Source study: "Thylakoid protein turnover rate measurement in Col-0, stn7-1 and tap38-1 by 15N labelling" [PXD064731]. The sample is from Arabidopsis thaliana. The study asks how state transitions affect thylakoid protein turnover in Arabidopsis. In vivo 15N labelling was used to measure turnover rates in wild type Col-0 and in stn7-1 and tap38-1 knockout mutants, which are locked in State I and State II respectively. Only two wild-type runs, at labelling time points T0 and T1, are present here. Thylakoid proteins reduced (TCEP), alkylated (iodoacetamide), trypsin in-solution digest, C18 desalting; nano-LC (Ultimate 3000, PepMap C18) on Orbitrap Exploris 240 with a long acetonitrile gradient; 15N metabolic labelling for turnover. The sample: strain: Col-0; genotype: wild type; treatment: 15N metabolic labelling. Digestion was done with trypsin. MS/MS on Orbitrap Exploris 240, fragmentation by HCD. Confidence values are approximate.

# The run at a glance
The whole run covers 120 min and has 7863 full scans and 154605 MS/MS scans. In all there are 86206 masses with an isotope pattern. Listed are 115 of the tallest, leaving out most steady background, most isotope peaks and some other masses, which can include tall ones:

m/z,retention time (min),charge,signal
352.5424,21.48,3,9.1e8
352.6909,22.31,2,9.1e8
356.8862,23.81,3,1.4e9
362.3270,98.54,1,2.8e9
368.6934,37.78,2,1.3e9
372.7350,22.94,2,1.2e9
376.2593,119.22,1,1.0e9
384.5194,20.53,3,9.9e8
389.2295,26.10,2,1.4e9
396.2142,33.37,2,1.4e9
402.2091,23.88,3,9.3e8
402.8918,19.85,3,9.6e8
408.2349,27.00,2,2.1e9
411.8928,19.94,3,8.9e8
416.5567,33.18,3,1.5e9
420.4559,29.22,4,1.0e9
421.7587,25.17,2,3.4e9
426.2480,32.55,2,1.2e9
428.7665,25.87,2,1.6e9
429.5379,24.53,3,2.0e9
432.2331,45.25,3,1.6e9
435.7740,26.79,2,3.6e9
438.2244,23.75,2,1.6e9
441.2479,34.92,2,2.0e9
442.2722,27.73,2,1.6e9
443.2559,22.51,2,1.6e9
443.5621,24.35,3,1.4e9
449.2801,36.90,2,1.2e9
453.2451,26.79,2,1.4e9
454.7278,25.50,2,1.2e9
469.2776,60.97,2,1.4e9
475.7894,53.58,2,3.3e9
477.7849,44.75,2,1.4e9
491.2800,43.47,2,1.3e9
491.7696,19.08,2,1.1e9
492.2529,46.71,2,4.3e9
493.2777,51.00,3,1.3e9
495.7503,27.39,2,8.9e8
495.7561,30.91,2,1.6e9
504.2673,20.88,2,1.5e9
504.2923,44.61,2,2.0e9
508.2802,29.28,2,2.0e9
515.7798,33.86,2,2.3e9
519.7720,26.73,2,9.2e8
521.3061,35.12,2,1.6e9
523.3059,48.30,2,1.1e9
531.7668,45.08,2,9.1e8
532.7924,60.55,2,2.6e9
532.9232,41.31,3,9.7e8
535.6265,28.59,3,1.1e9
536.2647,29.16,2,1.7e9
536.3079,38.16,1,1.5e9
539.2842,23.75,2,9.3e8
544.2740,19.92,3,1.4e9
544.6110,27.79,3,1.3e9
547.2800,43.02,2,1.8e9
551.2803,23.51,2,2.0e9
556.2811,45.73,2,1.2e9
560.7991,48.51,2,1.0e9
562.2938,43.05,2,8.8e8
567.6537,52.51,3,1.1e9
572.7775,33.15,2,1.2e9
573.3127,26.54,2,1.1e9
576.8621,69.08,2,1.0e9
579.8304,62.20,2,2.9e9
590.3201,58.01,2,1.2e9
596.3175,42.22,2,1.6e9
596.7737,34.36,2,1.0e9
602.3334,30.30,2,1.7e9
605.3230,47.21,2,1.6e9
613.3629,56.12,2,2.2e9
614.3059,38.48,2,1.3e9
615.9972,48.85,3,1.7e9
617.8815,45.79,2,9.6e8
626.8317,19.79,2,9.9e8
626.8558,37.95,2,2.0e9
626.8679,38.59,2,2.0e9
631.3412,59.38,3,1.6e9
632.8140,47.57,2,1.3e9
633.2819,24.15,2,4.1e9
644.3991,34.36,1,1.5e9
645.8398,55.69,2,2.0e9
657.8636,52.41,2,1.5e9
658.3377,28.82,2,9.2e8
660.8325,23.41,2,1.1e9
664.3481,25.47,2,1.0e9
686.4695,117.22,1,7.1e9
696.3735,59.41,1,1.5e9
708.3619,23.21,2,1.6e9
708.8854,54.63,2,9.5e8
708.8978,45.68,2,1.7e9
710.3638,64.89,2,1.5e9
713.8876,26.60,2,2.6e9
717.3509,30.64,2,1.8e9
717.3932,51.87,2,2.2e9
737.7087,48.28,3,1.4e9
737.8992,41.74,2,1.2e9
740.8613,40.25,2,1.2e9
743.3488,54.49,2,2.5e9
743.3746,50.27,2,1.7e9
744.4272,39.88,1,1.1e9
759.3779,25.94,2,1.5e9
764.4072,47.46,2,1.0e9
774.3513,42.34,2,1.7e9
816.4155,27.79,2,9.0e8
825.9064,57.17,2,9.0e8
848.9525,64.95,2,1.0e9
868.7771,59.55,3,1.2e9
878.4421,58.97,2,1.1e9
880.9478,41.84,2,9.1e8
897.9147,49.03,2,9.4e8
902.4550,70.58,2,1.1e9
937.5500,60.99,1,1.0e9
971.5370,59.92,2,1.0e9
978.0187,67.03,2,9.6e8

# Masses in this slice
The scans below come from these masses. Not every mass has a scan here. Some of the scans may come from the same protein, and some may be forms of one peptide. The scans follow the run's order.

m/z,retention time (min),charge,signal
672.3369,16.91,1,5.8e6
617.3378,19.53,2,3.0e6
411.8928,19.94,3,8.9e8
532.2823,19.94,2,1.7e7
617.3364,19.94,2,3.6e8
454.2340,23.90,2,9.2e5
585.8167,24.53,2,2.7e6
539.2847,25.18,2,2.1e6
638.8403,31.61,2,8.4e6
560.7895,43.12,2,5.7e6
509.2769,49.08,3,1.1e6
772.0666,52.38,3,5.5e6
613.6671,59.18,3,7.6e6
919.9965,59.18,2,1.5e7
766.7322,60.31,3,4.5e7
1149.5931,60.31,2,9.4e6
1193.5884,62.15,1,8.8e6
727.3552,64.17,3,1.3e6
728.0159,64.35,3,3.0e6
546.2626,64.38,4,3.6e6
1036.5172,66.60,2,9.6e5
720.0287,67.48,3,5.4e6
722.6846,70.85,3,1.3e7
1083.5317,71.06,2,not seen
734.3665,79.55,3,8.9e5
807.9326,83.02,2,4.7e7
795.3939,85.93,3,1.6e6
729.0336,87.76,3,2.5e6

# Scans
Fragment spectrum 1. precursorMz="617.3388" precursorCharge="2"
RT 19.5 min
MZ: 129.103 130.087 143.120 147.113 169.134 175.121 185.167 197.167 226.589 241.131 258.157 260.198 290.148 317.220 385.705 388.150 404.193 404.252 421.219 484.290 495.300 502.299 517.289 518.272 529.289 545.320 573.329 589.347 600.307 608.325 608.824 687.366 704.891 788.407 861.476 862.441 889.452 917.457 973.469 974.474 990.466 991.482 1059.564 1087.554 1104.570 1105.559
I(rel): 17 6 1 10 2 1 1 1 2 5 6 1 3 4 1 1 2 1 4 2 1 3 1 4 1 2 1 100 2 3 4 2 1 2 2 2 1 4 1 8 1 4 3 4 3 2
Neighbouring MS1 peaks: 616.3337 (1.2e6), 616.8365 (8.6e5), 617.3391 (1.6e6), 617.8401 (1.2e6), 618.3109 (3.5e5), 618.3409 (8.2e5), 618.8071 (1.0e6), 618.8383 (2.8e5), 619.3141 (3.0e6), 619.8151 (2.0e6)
Assignment: RAVAMSATEGLK
Confidence: 99%
Source protein: ATP synthase subunit beta, chloroplastic (atpB, P19366)
Assignments: 129.103 = y1-H2O; 147.113 = y1; 974.474 = b10; 130.087 = y1-NH3; 608.824 = precursor-NH3(2+); 1087.554 = b11; 317.220 = y3; 917.457 = b9; 1059.564 = y11-H2O; 608.325 = precursor-H2O(2+); 687.366 = b7; 788.407 = b8; 260.198 = y2; 889.452 = y9-H2O; 385.705 = b8-H2O(2+); 529.289 = b5

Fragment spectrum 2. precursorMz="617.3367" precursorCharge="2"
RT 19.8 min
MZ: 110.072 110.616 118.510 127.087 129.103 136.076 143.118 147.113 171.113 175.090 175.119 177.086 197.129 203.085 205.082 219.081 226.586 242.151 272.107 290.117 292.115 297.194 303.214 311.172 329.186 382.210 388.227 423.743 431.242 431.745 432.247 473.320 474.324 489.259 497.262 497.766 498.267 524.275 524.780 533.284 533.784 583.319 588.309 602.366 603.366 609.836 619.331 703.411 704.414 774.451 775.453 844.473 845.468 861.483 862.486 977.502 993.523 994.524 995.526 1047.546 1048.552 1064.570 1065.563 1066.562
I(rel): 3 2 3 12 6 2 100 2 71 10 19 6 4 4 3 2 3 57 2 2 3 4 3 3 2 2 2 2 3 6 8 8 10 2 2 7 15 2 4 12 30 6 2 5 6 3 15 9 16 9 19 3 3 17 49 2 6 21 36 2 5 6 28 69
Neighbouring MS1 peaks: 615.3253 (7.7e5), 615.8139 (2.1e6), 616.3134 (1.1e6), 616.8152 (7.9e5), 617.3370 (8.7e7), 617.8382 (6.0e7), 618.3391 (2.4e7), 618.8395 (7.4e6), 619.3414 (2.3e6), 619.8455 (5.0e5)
Assignment: AVAMSATEGLKR
Confidence: 99%
Source protein: ATP synthase subunit beta, chloroplastic (atpB, P19366)
Assignments: 143.118 = a2; 171.113 = b2; 242.151 = b3; 175.119 = y1; 861.483 = y8; 703.411 = y6; 774.451 = y7; 473.320 = y4; 602.366 = y5; 303.214 = y2; 431.242 = y8(2+); 290.117 = int AMS; 272.107 = int AMS-H2O

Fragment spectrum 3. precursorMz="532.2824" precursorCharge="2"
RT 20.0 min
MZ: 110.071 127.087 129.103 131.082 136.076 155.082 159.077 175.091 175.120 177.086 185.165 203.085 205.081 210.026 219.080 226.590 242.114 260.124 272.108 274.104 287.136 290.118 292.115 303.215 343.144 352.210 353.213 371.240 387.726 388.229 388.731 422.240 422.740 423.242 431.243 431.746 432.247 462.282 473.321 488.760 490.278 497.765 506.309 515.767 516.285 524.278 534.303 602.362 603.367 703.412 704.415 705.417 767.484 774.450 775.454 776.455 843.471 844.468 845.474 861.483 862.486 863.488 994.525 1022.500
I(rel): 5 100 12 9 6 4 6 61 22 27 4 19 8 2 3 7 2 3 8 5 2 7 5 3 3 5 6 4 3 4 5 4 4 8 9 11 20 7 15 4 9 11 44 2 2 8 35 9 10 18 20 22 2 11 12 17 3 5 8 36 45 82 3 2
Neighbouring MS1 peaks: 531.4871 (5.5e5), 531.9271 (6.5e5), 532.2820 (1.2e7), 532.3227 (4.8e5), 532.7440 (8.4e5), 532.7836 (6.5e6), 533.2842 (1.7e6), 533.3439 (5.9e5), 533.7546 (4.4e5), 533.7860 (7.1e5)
Compared with scan 2, this peptide measures about 170.11 Da lighter. The two peak together, so the shorter may have broken off the longer in the ion source. Recurring here: scan 2's y1, y2, y4, y5, y6, y7, y8 and y8(2+).
Assignment: AMSATEGLKR
Confidence: 99%
Source protein: ATP synthase subunit beta, chloroplastic (atpB, P19366)
Assignments: 175.091 = a2; 861.483 = y8; 175.120 = y1; 203.085 = b2; 703.412 = y6; 473.321 = y4; 774.450 = y7; 431.243 = y8(2+); 602.362 = y5; 272.108 = b3-H2O; 290.118 = b3; 352.210 = y6(2+); 422.740 = y8-H2O(2+) 13C; 422.240 = y8-H2O(2+); 387.726 = y7(2+); 343.144 = b4-H2O; 303.215 = y2; 260.124 = int SAT; 843.471 = y8-H2O; 242.114 = int SAT-H2O

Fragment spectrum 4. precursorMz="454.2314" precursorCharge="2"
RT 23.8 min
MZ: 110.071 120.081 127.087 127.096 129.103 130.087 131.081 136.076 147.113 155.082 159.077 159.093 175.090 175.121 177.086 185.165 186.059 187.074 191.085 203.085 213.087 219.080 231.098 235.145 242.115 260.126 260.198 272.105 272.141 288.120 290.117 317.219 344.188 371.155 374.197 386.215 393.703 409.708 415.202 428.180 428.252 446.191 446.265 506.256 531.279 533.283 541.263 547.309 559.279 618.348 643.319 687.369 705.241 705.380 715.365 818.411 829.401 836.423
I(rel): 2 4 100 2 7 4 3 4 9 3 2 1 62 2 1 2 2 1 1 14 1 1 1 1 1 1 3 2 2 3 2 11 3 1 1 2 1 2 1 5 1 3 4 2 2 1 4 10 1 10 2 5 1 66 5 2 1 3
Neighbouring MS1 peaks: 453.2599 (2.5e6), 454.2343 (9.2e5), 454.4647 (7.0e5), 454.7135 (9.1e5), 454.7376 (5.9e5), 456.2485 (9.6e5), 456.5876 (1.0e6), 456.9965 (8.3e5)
Relative to scan 3, the neutral mass is about 156.10 Da lighter. Recurring here: that scan's b2 and b3. Shifted by that mass: scan 3's y2 to 147.113 (y1 here), y4 to 317.219 (y3 here), y5 to 446.265 (y4 here), y6 to 547.309 (y5 here), y7 to 618.348 (y6 here).
Assignment: AMSATEGLK
Confidence: 99%
Source protein: ATP synthase subunit beta, chloroplastic (atpB, P19366)
Assignments: 705.380 = y7; 175.090 = a2; 203.085 = b2; 317.219 = y3; 618.348 = y6; 547.309 = y5; 147.113 = y1; 129.103 = y1-H2O; 687.369 = y7-H2O; 130.087 = y1-NH3; 446.265 = y4; 836.423 = y8; 344.188 = y7-H2O(2+); 288.120 = int TEG; 131.081 = int SA-CO; 260.198 = y2; 159.077 = int SA; 818.411 = y8-H2O; 272.105 = b3-H2O; 290.117 = b3; 409.708 = y8-H2O(2+); 428.252 = y4-H2O; 219.080 = int MS; 191.085 = int MS-CO; 242.115 = int SAT-H2O; 213.087 = int TE-H2O; 260.126 = int SAT; 231.098 = int TE; 187.074 = int EG

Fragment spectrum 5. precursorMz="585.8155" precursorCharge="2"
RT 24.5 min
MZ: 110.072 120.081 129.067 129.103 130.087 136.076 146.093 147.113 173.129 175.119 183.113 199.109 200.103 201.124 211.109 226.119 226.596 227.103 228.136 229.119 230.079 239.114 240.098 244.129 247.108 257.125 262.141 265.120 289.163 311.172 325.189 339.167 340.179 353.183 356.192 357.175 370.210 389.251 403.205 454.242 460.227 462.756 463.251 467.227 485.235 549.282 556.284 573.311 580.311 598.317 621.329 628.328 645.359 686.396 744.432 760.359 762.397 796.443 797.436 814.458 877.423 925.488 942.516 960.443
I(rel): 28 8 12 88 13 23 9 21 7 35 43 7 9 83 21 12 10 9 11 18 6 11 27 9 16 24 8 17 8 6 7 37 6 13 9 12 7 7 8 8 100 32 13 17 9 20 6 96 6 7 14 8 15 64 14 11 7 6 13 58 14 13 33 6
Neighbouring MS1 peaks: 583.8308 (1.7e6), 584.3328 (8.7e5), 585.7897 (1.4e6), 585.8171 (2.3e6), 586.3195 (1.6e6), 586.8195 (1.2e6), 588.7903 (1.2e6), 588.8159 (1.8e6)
Assignment: EVQQLLGNNR
Confidence: 99%
Source protein: ATP synthase subunit beta, chloroplastic (atpB, P19366)
Assignments: 460.227 = y4; 573.311 = y5; 201.124 = a2; 686.396 = y6; 814.458 = y7; 339.167 = b3-H2O; 175.119 = y1; 942.516 = y8; 257.125 = int QQ; 211.109 = b2-H2O; 229.119 = b2; 467.227 = b4-H2O; 925.488 = y8-NH3; 463.251 = y8-NH3(2+); 357.175 = b3; 228.136 = int VQ; 356.192 = int VQQ; 485.235 = b4; 403.205 = y3; 289.163 = y2; 598.317 = b5; 370.210 = int QQL; 580.311 = b5-H2O; 556.284 = y5-NH3

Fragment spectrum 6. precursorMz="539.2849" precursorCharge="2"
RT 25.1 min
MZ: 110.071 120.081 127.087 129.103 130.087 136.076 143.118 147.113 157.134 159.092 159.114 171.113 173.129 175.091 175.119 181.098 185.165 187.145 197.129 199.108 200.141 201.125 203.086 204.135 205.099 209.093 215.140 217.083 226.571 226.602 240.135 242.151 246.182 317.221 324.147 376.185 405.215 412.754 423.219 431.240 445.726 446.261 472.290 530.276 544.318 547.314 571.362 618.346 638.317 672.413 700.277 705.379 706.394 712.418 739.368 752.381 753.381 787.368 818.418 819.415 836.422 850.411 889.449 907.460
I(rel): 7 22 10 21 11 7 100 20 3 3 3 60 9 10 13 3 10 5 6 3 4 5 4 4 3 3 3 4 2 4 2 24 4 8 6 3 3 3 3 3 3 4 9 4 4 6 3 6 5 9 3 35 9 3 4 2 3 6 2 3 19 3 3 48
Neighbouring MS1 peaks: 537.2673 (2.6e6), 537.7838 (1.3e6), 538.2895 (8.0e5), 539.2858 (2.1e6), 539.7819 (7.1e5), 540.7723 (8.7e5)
Compared with scan 2, this peptide measures about 156.10 Da lighter. The peaks in common include scan 2's b2 and b3. Shifted by that mass: that scan's y2 to 147.113 (y1 here), y4 to 317.221 (y3 here), y5 to 446.261 (y4 here), y6 to 547.314 (y5 here), y7 to 618.346 (y6 here).
Assignment: AVAMSATEGLK
Confidence: 99%
Source protein: ATP synthase subunit beta, chloroplastic (atpB, P19366)
Assignments: 143.118 = a2; 171.113 = b2; 907.460 = y9; 705.379 = y7; 242.151 = b3; 129.103 = y1-H2O; 147.113 = y1; 836.422 = y8; 130.087 = y1-NH3; 175.091 = int AM-CO; 317.221 = y3; 618.346 = y6; 547.314 = y5; 203.086 = int AM; 530.276 = precursor-H2O(2+); 446.261 = y4; 889.449 = y9-H2O; 818.418 = y8-H2O

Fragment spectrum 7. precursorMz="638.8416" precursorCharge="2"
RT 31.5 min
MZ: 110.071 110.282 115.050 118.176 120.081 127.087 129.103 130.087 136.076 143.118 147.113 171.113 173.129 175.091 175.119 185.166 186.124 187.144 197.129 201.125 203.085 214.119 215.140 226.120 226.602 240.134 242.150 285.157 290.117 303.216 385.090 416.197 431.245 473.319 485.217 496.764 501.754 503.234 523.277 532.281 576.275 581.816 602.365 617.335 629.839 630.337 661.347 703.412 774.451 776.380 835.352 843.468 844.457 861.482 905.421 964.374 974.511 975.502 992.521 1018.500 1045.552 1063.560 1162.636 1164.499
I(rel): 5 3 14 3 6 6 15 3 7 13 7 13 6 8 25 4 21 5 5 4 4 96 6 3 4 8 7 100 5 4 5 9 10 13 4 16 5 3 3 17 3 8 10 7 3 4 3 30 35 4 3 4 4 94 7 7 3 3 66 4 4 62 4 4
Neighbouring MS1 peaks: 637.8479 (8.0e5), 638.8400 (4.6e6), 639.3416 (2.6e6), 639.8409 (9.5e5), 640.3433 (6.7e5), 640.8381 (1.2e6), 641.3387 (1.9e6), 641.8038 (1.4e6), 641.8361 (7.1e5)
Against scan 2, the neutral mass is about 43.01 Da heavier. Shared peaks include that scan's y1, y2, y4, y5, y6, y7, y8 and y8(2+). Shifted by that mass: scan 2's b2 to 214.119, b3 to 285.157.
Assignment: [+43.0058]-AVAMSATEGLKR
Confidence: 85%
Next best: other (15%)
Source protein: ATP synthase subunit beta, chloroplastic (atpB, P19366)
Assignments: 285.157 = b3; 214.119 = b2; 861.482 = y8; 992.521 = y9; 1063.560 = y10; 774.451 = y7; 703.412 = y6; 175.119 = y1; 186.124 = a2; 532.281 = y10(2+); 496.764 = y9(2+); 115.050 = b1; 143.118 = int VA-CO; 473.319 = y4; 171.113 = int VA; 431.245 = y8(2+); 602.365 = y5; 416.197 = b4; 581.816 = y11(2+); 175.091 = int AM-CO; 290.117 = int AMS; 844.457 = y8-NH3; 843.468 = y8-H2O; 485.217 = b5-H2O; 203.085 = int AM; 630.337 = precursor-H2O(2+) 13C; 1045.552 = y10-H2O; 1162.636 = y11; 303.216 = y2; 629.839 = precursor-H2O(2+); 523.277 = y10-H2O(2+); 975.502 = y9-NH3; 974.511 = y9-H2O; 503.234 = b5

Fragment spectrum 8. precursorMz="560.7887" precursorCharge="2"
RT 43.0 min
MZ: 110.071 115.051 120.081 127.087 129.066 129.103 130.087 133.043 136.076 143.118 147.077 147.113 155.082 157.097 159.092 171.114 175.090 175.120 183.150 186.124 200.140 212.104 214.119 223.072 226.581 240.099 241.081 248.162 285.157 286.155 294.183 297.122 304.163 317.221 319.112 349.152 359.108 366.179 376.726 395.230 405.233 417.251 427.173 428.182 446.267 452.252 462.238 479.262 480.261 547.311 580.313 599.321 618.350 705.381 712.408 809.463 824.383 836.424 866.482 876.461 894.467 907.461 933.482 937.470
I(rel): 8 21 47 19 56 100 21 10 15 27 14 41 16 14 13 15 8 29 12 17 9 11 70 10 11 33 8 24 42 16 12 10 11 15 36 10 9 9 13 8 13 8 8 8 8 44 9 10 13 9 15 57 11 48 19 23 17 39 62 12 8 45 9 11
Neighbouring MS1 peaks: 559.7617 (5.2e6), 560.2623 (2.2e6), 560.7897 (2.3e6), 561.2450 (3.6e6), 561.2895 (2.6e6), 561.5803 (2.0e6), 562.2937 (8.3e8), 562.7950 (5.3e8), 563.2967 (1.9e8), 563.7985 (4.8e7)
Relative to scan 6, the neutral mass is about 43.01 Da heavier. Shared peaks include that scan's y1, y3, y4, y5, y6, y7, y8 and y9. Moved by the same mass: scan 6's b2 to 214.119, b3 to 285.157.
Assignment: [+43.0058]-AVAMSATEGLK
Confidence: 85%
Next best: other (15%)
Source protein: ATP synthase subunit beta, chloroplastic (atpB, P19366)
Assignments: 129.103 = y1-H2O; 214.119 = b2; 705.381 = y7; 907.461 = y9; 285.157 = b3; 147.113 = y1; 836.424 = y8; 130.087 = y1-NH3; 115.051 = b1; 186.124 = a2; 317.221 = y3; 618.350 = y6; 547.311 = y5; 446.267 = y4

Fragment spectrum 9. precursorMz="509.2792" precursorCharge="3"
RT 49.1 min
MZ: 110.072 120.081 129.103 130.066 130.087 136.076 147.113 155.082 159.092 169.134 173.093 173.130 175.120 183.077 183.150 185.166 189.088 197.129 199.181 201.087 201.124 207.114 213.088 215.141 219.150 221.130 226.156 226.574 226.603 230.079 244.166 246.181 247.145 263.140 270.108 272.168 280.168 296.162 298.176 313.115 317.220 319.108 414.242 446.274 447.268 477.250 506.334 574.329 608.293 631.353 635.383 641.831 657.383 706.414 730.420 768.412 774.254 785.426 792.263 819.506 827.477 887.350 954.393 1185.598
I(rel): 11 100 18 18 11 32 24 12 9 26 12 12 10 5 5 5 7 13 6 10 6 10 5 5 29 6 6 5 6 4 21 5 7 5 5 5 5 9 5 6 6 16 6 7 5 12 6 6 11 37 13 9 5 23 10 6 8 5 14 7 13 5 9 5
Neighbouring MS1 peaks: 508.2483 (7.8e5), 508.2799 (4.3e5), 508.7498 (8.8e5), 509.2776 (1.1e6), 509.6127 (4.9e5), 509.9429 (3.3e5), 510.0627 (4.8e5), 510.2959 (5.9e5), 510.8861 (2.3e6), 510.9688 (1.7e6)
Assignment: MGNPLSVPVGGATLGR
Confidence: 90%
Source protein: ATP synthase subunit beta, chloroplastic (atpB, P19366)
Assignments: 631.353 = y7; 827.477 = y9; 730.420 = y8; 175.120 = y1; 446.274 = y4; 574.329 = y6; 414.242 = y9(2+)

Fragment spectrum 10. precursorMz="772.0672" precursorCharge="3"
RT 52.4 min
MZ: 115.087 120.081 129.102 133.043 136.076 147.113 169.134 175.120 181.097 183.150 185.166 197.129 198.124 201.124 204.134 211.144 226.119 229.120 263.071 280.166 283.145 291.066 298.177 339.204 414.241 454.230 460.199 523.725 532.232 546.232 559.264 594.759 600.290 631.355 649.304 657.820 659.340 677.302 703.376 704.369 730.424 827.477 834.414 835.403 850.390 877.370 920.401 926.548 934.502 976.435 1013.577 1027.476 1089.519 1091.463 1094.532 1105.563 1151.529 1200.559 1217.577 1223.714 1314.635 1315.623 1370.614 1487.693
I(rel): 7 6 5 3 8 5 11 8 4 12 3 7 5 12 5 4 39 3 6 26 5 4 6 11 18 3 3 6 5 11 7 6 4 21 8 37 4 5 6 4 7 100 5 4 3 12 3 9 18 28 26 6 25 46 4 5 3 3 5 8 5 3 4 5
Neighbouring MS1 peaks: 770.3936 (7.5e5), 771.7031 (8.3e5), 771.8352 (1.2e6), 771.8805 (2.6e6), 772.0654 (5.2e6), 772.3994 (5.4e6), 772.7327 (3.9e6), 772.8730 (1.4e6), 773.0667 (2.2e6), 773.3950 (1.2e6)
Relative to scan 9, the neutral mass is about 788.36 Da heavier. The peaks in common include scan 9's y1, y7, y8, y9 and y9(2+).
Assignment: RGMDVVDM[+15.9949]GNPLSVPVGGATLGR
Confidence: 99%
Source protein: ATP synthase subunit beta, chloroplastic (atpB, P19366)
Assignments: 827.477 = y9; 1091.463 = b10; 1013.577 = y11; 280.166 = int PLS-H2O; 631.355 = y7; 414.241 = y9(2+); 201.124 = int LS; 183.150 = int PL-CO; 169.134 = int VP-CO; 546.232 = b10(2+); 926.548 = y10; 175.120 = y1; 1223.714 = y13; 559.264 = b5; 730.424 = y8; 197.129 = int VP; 263.071 = int DM[+15.9949]; 298.177 = int PLS; 594.759 = b11(2+); 1487.693 = b14; 1370.614 = b13-H2O; 211.144 = int PL; 460.199 = b4; 920.401 = b8

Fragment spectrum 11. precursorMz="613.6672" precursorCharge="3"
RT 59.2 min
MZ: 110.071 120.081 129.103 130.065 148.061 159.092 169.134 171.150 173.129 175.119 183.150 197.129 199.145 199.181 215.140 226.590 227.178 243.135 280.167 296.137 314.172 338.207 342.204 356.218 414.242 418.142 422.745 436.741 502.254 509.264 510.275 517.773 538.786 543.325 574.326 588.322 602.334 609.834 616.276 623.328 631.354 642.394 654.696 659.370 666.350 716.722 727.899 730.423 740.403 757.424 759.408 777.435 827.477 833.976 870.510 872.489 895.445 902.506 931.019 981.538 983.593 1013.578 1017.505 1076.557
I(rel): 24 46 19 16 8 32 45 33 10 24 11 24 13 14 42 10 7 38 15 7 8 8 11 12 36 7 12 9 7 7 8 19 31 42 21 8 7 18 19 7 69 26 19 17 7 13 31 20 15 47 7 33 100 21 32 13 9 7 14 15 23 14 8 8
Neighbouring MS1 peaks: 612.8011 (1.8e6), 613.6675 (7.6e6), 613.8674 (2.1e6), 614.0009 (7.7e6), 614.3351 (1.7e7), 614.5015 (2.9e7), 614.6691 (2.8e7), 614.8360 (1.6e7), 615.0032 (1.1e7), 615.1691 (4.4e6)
Compared with scan 9, this peptide measures about 313.16 Da heavier. The peaks in common include scan 9's y1, y7, y8, y9 and y9(2+).
Assignment: VVDMGNPLSVPVGGATLGR
Confidence: 99%
Source protein: ATP synthase subunit beta, chloroplastic (atpB, P19366)
Assignments: 827.477 = y9; 631.354 = y7; 414.242 = y9(2+); 171.150 = a2; 175.119 = y1; 730.423 = y8; 616.276 = b6; 1013.578 = y11; 199.145 = b2; 895.445 = b9-H2O; 314.172 = b3; 418.142 = int DMGN

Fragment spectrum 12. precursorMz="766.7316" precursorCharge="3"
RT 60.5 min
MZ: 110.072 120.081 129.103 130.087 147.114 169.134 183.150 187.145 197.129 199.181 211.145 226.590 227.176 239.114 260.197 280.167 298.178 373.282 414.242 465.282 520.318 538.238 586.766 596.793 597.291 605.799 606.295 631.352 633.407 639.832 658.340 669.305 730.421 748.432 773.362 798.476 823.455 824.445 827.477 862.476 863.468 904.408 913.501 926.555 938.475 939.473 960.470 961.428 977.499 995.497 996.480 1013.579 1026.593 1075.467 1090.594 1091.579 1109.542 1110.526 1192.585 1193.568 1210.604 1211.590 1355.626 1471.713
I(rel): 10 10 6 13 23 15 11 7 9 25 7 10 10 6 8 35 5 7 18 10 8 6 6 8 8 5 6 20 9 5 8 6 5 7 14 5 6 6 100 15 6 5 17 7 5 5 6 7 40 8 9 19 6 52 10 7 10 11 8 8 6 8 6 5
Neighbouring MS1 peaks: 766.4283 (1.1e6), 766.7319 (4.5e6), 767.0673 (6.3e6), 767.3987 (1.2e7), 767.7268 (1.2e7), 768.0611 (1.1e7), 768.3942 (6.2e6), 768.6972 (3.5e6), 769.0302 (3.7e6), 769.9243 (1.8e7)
Relative to scan 10, the neutral mass is about 16.01 Da lighter. Shared peaks include that scan's y7, y8, y9, y9(2+), y10 and y11. Shifted by that mass, divided by the ion's charge: scan 10's b8 to 904.408, b10 to 1075.467, b10(2+) to 538.238, b11(2+) to 586.766, b14 to 1471.713.
Assignment: RGMDVVDMGNPLSVPVGGATLGR
Confidence: 99%
Source protein: ATP synthase subunit beta, chloroplastic (atpB, P19366)
Assignments: 827.477 = y9; 1075.467 = b10; 977.499 = b20(2+); 280.167 = int PLS-H2O; 631.352 = y7; 1013.579 = y11; 414.242 = y9(2+); 169.134 = int VP-CO; 773.362 = b7; 183.150 = int PL-CO; 197.129 = int VP; 658.340 = b6; 961.428 = b9; 926.555 = y10; 211.145 = int PL; 538.238 = b10(2+); 586.766 = b11(2+); 1355.626 = b13-NH3; 904.408 = b8; 298.178 = int PLS; 1471.713 = b14; 730.421 = y8

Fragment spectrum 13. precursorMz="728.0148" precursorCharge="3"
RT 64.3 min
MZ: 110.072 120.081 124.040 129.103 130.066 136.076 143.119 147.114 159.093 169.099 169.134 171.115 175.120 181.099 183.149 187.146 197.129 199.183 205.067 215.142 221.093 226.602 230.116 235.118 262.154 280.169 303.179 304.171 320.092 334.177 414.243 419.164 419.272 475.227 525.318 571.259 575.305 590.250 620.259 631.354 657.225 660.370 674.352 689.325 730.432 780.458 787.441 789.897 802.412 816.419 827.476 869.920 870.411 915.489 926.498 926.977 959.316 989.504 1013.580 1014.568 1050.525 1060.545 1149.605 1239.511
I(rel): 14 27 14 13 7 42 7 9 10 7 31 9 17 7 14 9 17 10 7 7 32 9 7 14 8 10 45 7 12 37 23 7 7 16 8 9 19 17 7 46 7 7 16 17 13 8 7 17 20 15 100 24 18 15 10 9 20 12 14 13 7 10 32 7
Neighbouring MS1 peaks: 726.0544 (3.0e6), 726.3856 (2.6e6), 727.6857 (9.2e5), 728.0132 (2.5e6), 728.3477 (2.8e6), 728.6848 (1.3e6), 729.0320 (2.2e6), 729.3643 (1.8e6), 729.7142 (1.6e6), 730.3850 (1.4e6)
Assignment: GM[+15.9949]DVVDMGNPLSVPVGGATLGR plus an aluminium ion in place of three protons (+23.958 Da), site not determined
Confidence: 40%
Next best: other (60%)
Source protein: ATP synthase subunit beta, chloroplastic (atpB, P19366), if the peptide is right
Assignments: 827.476 = y9; 631.354 = y7; 414.243 = y9(2+); 959.316 = b9; 175.120 = y1; 1013.580 = y11; 730.432 = y8; 320.092 = b3; 989.504 = y20(2+); 660.370 = y14-H2O(2+); 657.225 = b6; 419.164 = b4; 230.116 = int GAT; 205.067 = b2

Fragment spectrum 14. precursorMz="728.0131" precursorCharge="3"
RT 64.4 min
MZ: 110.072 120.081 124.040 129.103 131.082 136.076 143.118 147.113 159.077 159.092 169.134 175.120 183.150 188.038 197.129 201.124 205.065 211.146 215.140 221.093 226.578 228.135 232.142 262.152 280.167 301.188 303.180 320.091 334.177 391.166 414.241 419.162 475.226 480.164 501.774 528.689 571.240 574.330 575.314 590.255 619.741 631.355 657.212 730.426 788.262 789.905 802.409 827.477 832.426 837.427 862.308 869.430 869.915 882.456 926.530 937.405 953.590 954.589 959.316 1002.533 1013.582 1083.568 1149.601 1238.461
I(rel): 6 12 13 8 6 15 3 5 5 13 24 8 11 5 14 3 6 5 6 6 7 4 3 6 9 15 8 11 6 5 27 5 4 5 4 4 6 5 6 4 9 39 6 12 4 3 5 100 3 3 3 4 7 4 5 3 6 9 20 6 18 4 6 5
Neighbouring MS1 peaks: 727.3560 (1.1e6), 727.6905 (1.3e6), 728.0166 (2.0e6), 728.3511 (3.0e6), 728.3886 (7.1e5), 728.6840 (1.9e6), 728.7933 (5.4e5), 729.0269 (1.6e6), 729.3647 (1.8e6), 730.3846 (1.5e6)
Compared with scan 10, the neutral mass is about 132.16 Da lighter. Shared peaks include that scan's y1, y7, y8, y9, y9(2+), y10 and y11. Shifted by that mass: scan 10's b10 to 959.316 (b9 here).
Assignment: GM[+15.9949]DVVDMGNPLSVPVGGATLGR with an aluminium ion in place of three protons (+23.958 Da); the site is not settled
Confidence: 90%
Source protein: ATP synthase subunit beta, chloroplastic (atpB, P19366)
Assignments: 827.477 = y9; 631.355 = y7; 414.241 = y9(2+); 169.134 = int VP-CO; 959.316 = b9; 1013.582 = y11; 197.129 = int VP; 730.426 = y8; 320.091 = b3; 183.150 = int PL-CO; 175.120 = y1; 215.140 = int TL; 205.065 = b2; 657.212 = b6; 1238.461 = b12-H2O; 211.146 = int PL; 391.166 = a4; 574.330 = y6; 419.162 = b4; 926.530 = y10; 882.456 = y18(2+); 788.262 = b7; 232.142 = y2; 201.124 = int LS

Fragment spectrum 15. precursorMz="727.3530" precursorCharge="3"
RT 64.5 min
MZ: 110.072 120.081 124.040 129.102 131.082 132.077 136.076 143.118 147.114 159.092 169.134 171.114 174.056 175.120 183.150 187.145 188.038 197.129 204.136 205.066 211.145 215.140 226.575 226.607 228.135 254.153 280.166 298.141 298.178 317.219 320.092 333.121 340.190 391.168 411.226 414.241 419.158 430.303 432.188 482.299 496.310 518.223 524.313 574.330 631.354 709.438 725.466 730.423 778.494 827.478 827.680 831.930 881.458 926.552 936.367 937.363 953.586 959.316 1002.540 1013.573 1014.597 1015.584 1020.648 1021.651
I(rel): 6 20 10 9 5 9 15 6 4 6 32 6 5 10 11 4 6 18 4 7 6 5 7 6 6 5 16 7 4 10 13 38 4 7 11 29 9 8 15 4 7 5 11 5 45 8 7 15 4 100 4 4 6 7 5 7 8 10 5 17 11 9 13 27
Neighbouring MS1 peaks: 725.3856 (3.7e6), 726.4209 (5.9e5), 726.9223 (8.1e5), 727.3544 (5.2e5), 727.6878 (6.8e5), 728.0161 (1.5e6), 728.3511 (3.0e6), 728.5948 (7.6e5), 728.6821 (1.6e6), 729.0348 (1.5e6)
Relative to scan 14, the neutral mass is about 1.98 Da lighter. Recurring here: that scan's b4, y1, y6, y7, y8, y9, y9(2+) and y11. Shifted by that mass, divided by the ion's charge: scan 14's y18(2+) to 881.458.
Assignment: GM[+15.9949]DVVDMGNPLSVPVGGATLGR + a sodium ion in place of a proton (+21.982 Da) (site open)
Confidence: 90%
Source protein: ATP synthase subunit beta, chloroplastic (atpB, P19366)
Assignments: 827.478 = y9; 631.354 = y7; 414.241 = y9(2+); 1013.573 = y11; 280.166 = int PLS-H2O; 730.423 = y8; 320.092 = b3; 175.120 = y1; 419.158 = b4; 926.552 = y10; 391.168 = a4; 205.066 = b2; 881.458 = y18(2+); 254.153 = int PVG; 574.330 = y6; 518.223 = b5; 831.930 = y17(2+); 298.178 = int PLS

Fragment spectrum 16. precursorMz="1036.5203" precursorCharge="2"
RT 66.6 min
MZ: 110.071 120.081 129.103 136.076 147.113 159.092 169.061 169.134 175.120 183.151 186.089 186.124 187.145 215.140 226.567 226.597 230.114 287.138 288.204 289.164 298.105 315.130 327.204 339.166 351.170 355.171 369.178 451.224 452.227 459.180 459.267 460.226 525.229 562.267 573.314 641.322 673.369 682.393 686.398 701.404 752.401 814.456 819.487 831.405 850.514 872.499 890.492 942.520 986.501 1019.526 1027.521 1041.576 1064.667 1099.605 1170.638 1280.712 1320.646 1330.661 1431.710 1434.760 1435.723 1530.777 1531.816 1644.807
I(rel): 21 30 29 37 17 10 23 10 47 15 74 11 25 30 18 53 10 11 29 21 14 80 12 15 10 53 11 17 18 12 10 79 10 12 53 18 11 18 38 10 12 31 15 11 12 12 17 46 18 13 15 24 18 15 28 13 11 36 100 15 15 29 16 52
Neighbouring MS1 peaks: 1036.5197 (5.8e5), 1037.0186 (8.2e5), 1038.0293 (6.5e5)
Compared with scan 5, the neutral mass is about 901.41 Da heavier. Shared peaks include that scan's y1, y2, y4, y5, y6, y7 and y8.
Assignment: GQEINVTC[+57.0215]EVQQLLGNNR
Confidence: 99%
Source protein: ATP synthase subunit beta, chloroplastic (atpB, P19366)
Assignments: 1431.710 = y12; 315.130 = b3; 460.226 = y4; 186.089 = b2; 573.314 = y5; 1644.807 = y14; 175.120 = y1; 942.520 = y8; 686.398 = y6; 1330.661 = y11; 814.456 = y7; 1530.777 = y13; 1170.638 = y10; 1041.576 = y9; 169.061 = b2-NH3; 289.164 = y2; 641.322 = b6; 1027.521 = precursor-H2O(2+); 298.105 = b3-NH3; 327.204 = int INV; 287.138 = a3; 525.229 = b5-NH3

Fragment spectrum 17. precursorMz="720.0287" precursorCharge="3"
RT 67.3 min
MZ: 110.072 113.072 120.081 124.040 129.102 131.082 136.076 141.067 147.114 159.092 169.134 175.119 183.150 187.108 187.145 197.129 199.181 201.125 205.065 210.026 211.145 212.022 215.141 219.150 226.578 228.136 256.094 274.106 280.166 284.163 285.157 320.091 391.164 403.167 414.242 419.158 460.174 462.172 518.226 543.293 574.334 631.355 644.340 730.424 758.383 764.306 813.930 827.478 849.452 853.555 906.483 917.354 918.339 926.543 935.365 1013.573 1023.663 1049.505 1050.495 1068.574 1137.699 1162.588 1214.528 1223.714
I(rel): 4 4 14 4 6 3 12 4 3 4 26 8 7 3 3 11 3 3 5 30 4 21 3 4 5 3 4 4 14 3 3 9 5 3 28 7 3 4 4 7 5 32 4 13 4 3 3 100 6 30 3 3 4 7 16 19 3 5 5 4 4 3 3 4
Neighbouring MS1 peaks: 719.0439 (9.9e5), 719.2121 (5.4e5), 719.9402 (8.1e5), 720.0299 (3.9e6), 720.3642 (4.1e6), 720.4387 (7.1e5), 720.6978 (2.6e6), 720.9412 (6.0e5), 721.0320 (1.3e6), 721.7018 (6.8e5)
Relative to scan 15, the neutral mass is about 21.97 Da lighter. Shared peaks include that scan's y1, y6, y7, y8, y9, y9(2+), y10 and y11.
Assignment: GM[+15.9949]DVVDMGNPLSVPVGGATLGR
Confidence: 99%
Source protein: ATP synthase subunit beta, chloroplastic (atpB, P19366)
Assignments: 827.478 = y9; 631.355 = y7; 414.242 = y9(2+); 169.134 = int VP-CO; 1013.573 = y11; 935.365 = b9; 730.424 = y8; 197.129 = int VP; 320.091 = b3; 175.119 = y1; 419.158 = b4; 926.543 = y10; 183.150 = int PL-CO; 574.334 = y6; 205.065 = b2; 391.164 = a4; 141.067 = b2-CH4SO; 256.094 = b3-CH4SO; 518.226 = b5; 918.339 = b9-NH3; 1223.714 = y13; 211.145 = int PL; 285.157 = int VGGA; 187.145 = int TL-CO; 187.108 = int SV; 917.354 = b9-H2O; 764.306 = b7; 201.125 = int LS; 403.167 = int VDMG; 1214.528 = b12-H2O; 284.163 = int SVP; 215.141 = int TL
Apparently also in the isolation window: GTDALAAALAHLSGFSQPPSSR/3 at m/z 718.71, with 274.106 = b3; 543.293 = y5; 758.383 = y7; 1049.505 = y10; 1162.588 = y11

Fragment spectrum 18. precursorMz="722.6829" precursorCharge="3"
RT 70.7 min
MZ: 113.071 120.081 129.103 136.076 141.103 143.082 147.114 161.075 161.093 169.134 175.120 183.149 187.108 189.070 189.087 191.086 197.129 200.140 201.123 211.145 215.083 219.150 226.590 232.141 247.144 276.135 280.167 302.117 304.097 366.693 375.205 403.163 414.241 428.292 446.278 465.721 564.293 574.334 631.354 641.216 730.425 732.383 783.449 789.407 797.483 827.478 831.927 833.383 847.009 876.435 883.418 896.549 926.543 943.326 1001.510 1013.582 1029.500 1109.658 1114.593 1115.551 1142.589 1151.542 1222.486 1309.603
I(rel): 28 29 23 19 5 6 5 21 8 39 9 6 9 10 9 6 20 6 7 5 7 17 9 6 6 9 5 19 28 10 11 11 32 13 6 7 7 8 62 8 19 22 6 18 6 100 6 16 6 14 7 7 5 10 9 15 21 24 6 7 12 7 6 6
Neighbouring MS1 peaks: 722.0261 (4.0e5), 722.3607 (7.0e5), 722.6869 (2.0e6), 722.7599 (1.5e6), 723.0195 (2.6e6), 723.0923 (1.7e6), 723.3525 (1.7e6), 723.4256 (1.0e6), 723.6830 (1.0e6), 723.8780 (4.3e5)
Relative to scan 14, this peptide measures about 15.99 Da lighter. Shared peaks include that scan's y2, y6, y7, y8, y9, y9(2+), y10 and y11. Shifted by that mass: that scan's b2 to 189.070, b3 to 304.097, b4 to 403.163, b6 to 641.216, b9 to 943.326.
Assignment: GMDVVDMGNPLSVPVGGATLGR and an aluminium ion in place of three protons (+23.958 Da), position not fixed by the fragments
Confidence: 90%
Source protein: ATP synthase subunit beta, chloroplastic (atpB, P19366)
Assignments: 827.478 = y9; 631.354 = y7; 414.241 = y9(2+); 304.097 = b3; 161.075 = a2; 730.425 = y8; 1013.582 = y11; 403.163 = b4; 943.326 = b9; 189.070 = b2; 175.120 = y1; 641.216 = b6; 574.334 = y6; 1222.486 = b12-H2O; 232.141 = y2; 446.278 = y4; 926.543 = y10

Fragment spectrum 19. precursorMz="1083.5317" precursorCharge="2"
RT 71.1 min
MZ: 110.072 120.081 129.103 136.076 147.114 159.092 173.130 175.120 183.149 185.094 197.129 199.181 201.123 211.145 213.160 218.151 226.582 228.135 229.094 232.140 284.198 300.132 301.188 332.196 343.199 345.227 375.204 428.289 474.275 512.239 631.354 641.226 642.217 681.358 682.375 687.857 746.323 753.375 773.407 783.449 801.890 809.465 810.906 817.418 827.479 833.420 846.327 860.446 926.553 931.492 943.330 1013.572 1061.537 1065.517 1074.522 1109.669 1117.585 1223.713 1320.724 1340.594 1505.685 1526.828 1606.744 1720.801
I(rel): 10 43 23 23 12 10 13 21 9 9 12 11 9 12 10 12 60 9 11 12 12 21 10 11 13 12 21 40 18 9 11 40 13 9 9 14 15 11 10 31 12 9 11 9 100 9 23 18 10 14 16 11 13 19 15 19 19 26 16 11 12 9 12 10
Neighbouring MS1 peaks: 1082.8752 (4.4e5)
Assignment: GMDVVDMGNPLSVPVGGATLGR and an aluminium ion in place of three protons (+23.958 Da), position not fixed by the fragments
Confidence: 40%
Next best: other (60%)
Source protein: ATP synthase subunit beta, chloroplastic (atpB, P19366), if the peptide is right
Assignments: 827.479 = y9; 641.226 = b6; 1223.713 = y13; 175.120 = y1; 943.330 = b9; 1320.724 = y14-NH3; 1074.522 = precursor-H2O(2+); 343.199 = int GATL; 232.140 = y2; 345.227 = y3; 1013.572 = y11; 631.354 = y7; 926.553 = y10; 1720.801 = b18; 809.465 = y9-H2O

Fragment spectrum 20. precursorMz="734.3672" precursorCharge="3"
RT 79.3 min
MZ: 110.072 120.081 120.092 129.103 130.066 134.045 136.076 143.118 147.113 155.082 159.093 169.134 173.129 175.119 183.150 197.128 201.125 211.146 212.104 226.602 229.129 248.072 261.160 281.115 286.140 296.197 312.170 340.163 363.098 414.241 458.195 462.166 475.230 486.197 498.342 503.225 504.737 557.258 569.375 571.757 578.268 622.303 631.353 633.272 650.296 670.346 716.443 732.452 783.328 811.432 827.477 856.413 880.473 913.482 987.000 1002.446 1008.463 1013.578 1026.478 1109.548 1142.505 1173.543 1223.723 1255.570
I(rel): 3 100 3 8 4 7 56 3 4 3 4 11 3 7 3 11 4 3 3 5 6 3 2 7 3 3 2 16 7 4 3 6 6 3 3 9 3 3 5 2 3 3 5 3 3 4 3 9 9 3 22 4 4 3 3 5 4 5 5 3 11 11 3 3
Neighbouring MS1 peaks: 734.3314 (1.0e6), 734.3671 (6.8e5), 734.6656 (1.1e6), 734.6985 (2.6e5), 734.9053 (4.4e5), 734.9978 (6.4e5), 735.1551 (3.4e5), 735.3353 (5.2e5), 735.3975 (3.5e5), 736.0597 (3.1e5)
Assignment: [+43.0058]-GM[+15.9949]DVVDMGNPLSVPVGGATLGR
Confidence: 40%
Next best: other (60%)
Source protein: ATP synthase subunit beta, chloroplastic (atpB, P19366), if the peptide is right
Assignments: 827.477 = y9; 363.098 = b3; 175.119 = y1; 462.166 = b4; 631.353 = y7; 1013.578 = y11; 414.241 = y9(2+); 1223.723 = y13; 248.072 = b2

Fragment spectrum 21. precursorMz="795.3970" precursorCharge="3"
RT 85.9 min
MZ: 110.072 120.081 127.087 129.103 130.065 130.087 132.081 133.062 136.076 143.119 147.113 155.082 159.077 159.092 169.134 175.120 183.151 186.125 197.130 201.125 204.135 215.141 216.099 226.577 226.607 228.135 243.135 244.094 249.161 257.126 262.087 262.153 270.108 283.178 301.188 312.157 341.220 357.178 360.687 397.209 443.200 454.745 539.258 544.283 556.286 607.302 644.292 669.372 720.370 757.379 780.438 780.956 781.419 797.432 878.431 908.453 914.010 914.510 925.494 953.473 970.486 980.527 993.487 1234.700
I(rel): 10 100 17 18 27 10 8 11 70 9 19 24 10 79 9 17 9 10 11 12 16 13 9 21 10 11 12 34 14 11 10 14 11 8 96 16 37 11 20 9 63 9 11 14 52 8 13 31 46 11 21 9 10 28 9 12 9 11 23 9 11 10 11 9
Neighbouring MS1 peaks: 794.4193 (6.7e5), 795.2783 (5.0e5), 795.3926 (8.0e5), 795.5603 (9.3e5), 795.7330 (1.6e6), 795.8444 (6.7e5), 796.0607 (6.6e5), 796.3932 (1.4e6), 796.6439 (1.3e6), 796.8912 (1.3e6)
Assignment: DTLGQEINVTC[+57.0215]EVQQLLGN[-17.0265]NR
Confidence: 20%
Next best: DTLGQEINVTC[+57.0215]EVQQLLGNN[-17.0265]R (20%); other (60%)
Same sequence; the site is what is uncertain.
Source protein: ATP synthase subunit beta, chloroplastic (atpB, P19366), if the peptide is right
Assignments (first sequence): 443.200 = y4; 556.286 = y5; 669.372 = y6; 797.432 = y7; 925.494 = y8; 175.120 = y1; 312.157 = b3-H2O; 644.292 = b6; 908.453 = y8-NH3; 757.379 = b7; 970.486 = b9; 539.258 = y5-NH3; 357.178 = int EIN; 953.473 = b9-NH3

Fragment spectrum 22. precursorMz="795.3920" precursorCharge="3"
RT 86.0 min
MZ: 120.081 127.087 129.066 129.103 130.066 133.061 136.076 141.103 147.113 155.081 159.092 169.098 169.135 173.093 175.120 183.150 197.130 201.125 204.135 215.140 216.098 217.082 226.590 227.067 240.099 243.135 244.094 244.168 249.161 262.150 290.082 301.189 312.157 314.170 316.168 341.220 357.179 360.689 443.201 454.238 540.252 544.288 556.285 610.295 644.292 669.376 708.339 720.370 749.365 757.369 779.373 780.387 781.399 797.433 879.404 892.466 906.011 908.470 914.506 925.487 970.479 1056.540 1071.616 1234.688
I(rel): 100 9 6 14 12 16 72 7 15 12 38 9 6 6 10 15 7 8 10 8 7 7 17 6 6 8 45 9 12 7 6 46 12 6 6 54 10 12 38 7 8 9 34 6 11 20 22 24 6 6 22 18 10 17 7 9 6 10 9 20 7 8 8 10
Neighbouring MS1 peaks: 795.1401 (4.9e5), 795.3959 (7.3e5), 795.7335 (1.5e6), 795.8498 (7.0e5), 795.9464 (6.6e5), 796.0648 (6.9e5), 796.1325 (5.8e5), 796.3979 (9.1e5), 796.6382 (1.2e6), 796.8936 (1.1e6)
Assignment: DTLGQEINVTC[+57.0215]EVQQLLGN[-17.0265]NR
Confidence: 35%
Next best: DTLGQEINVTC[+57.0215]EVQQLLGNN[-17.0265]R (35%); other (30%)
Same sequence; the site is what is uncertain.
Source protein: ATP synthase subunit beta, chloroplastic (atpB, P19366), if the peptide is right
Assignments (first sequence): 443.201 = y4; 556.285 = y5; 925.487 = y8; 669.376 = y6; 797.433 = y7; 312.157 = b3-H2O; 644.292 = b6; 908.470 = y8-NH3; 175.120 = y1; 357.179 = int EIN; 970.479 = b9; 217.082 = b2; 757.369 = b7

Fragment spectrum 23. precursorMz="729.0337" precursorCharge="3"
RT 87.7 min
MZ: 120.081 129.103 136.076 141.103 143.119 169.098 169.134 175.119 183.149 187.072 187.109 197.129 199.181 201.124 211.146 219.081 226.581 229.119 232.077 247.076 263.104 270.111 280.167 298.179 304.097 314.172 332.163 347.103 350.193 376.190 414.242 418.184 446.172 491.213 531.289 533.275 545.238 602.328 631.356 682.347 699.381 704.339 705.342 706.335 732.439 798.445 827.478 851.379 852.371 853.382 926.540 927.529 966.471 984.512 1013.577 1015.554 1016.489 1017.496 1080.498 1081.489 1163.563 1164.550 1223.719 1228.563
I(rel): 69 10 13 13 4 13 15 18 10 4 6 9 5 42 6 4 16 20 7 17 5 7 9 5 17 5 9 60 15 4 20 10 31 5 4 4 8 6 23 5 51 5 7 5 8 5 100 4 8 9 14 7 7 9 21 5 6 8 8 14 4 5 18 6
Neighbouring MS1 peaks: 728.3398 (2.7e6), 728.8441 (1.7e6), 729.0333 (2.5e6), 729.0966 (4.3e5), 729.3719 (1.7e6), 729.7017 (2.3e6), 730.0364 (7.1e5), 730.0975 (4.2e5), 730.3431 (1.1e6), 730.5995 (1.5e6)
Assignment: [+43.0058]-GMDVVDMGNPLSVPVGGATLGR
Confidence: 40%
Next best: other (60%)
Source protein: ATP synthase subunit beta, chloroplastic (atpB, P19366), if the peptide is right
Assignments: 827.478 = y9; 347.103 = b3; 446.172 = b4; 631.356 = y7; 1013.577 = y11; 414.242 = y9(2+); 175.119 = y1; 1223.719 = y13; 304.097 = int DMG; 926.540 = y10; 280.167 = int PLS-H2O; 545.238 = b5; 232.077 = b2; 298.179 = int PLS; 314.172 = int DVV

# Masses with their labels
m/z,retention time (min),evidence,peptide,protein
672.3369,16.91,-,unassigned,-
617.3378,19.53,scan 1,RAVAMSATEGLK,atpB
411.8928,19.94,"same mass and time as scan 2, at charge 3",AVAMSATEGLKR,atpB
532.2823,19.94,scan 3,AMSATEGLKR,atpB
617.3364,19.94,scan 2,AVAMSATEGLKR,atpB
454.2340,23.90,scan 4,AMSATEGLK,atpB
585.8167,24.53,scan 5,EVQQLLGNNR,atpB
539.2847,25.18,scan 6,AVAMSATEGLK,atpB
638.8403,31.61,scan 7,[+43.0058]-AVAMSATEGLKR,atpB
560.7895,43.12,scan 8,[+43.0058]-AVAMSATEGLK,atpB
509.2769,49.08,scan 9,MGNPLSVPVGGATLGR,atpB
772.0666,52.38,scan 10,RGMDVVDM[+15.9949]GNPLSVPVGGATLGR,atpB
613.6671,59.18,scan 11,VVDMGNPLSVPVGGATLGR,atpB
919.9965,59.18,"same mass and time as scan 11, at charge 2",VVDMGNPLSVPVGGATLGR,atpB
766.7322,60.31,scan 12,RGMDVVDMGNPLSVPVGGATLGR,atpB
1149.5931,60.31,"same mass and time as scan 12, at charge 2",RGMDVVDMGNPLSVPVGGATLGR,atpB
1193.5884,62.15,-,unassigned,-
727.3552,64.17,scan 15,"GM[+15.9949]DVVDMGNPLSVPVGGATLGR and a sodium ion in place of a proton (+21.982 Da), position not fixed by the fragments",atpB
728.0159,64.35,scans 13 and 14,"GM[+15.9949]DVVDMGNPLSVPVGGATLGR plus an aluminium ion in place of three protons (+23.958 Da), site not determined",atpB
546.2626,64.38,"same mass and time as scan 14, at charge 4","GM[+15.9949]DVVDMGNPLSVPVGGATLGR and an aluminium ion in place of three protons (+23.958 Da), position not fixed by the fragments",atpB
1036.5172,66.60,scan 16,GQEINVTC[+57.0215]EVQQLLGNNR,atpB
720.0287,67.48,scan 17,GM[+15.9949]DVVDMGNPLSVPVGGATLGR,atpB
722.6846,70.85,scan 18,"GMDVVDMGNPLSVPVGGATLGR and an aluminium ion in place of three protons (+23.958 Da), position not fixed by the fragments",atpB
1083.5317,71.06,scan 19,GMDVVDMGNPLSVPVGGATLGR + an aluminium ion in place of three protons (+23.958 Da) (site open) (only a guess),"atpB, if the peptide is right"
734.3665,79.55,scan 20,[+43.0058]-GM[+15.9949]DVVDMGNPLSVPVGGATLGR (only a guess),"atpB, if the peptide is right"
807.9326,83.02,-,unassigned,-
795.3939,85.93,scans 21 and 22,DTLGQEINVTC[+57.0215]EVQQLLGN[-17.0265]NR (only a guess),"atpB, if the peptide is right"
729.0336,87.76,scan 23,[+43.0058]-GMDVVDMGNPLSVPVGGATLGR (only a guess),"atpB, if the peptide is right"

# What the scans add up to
- Scans 1, 2, 3, 4, 5, 6, 7, 8, 9, 10, 11, 12, 14, 15, 16, 17 and 18: 11 peptides of ATP synthase subunit beta, chloroplastic (atpB, P19366). These scans cover residues 56-73 and 75-109 of its 498 residues. Scans 13, 19, 20, 21, 22 and 23 may belong here too.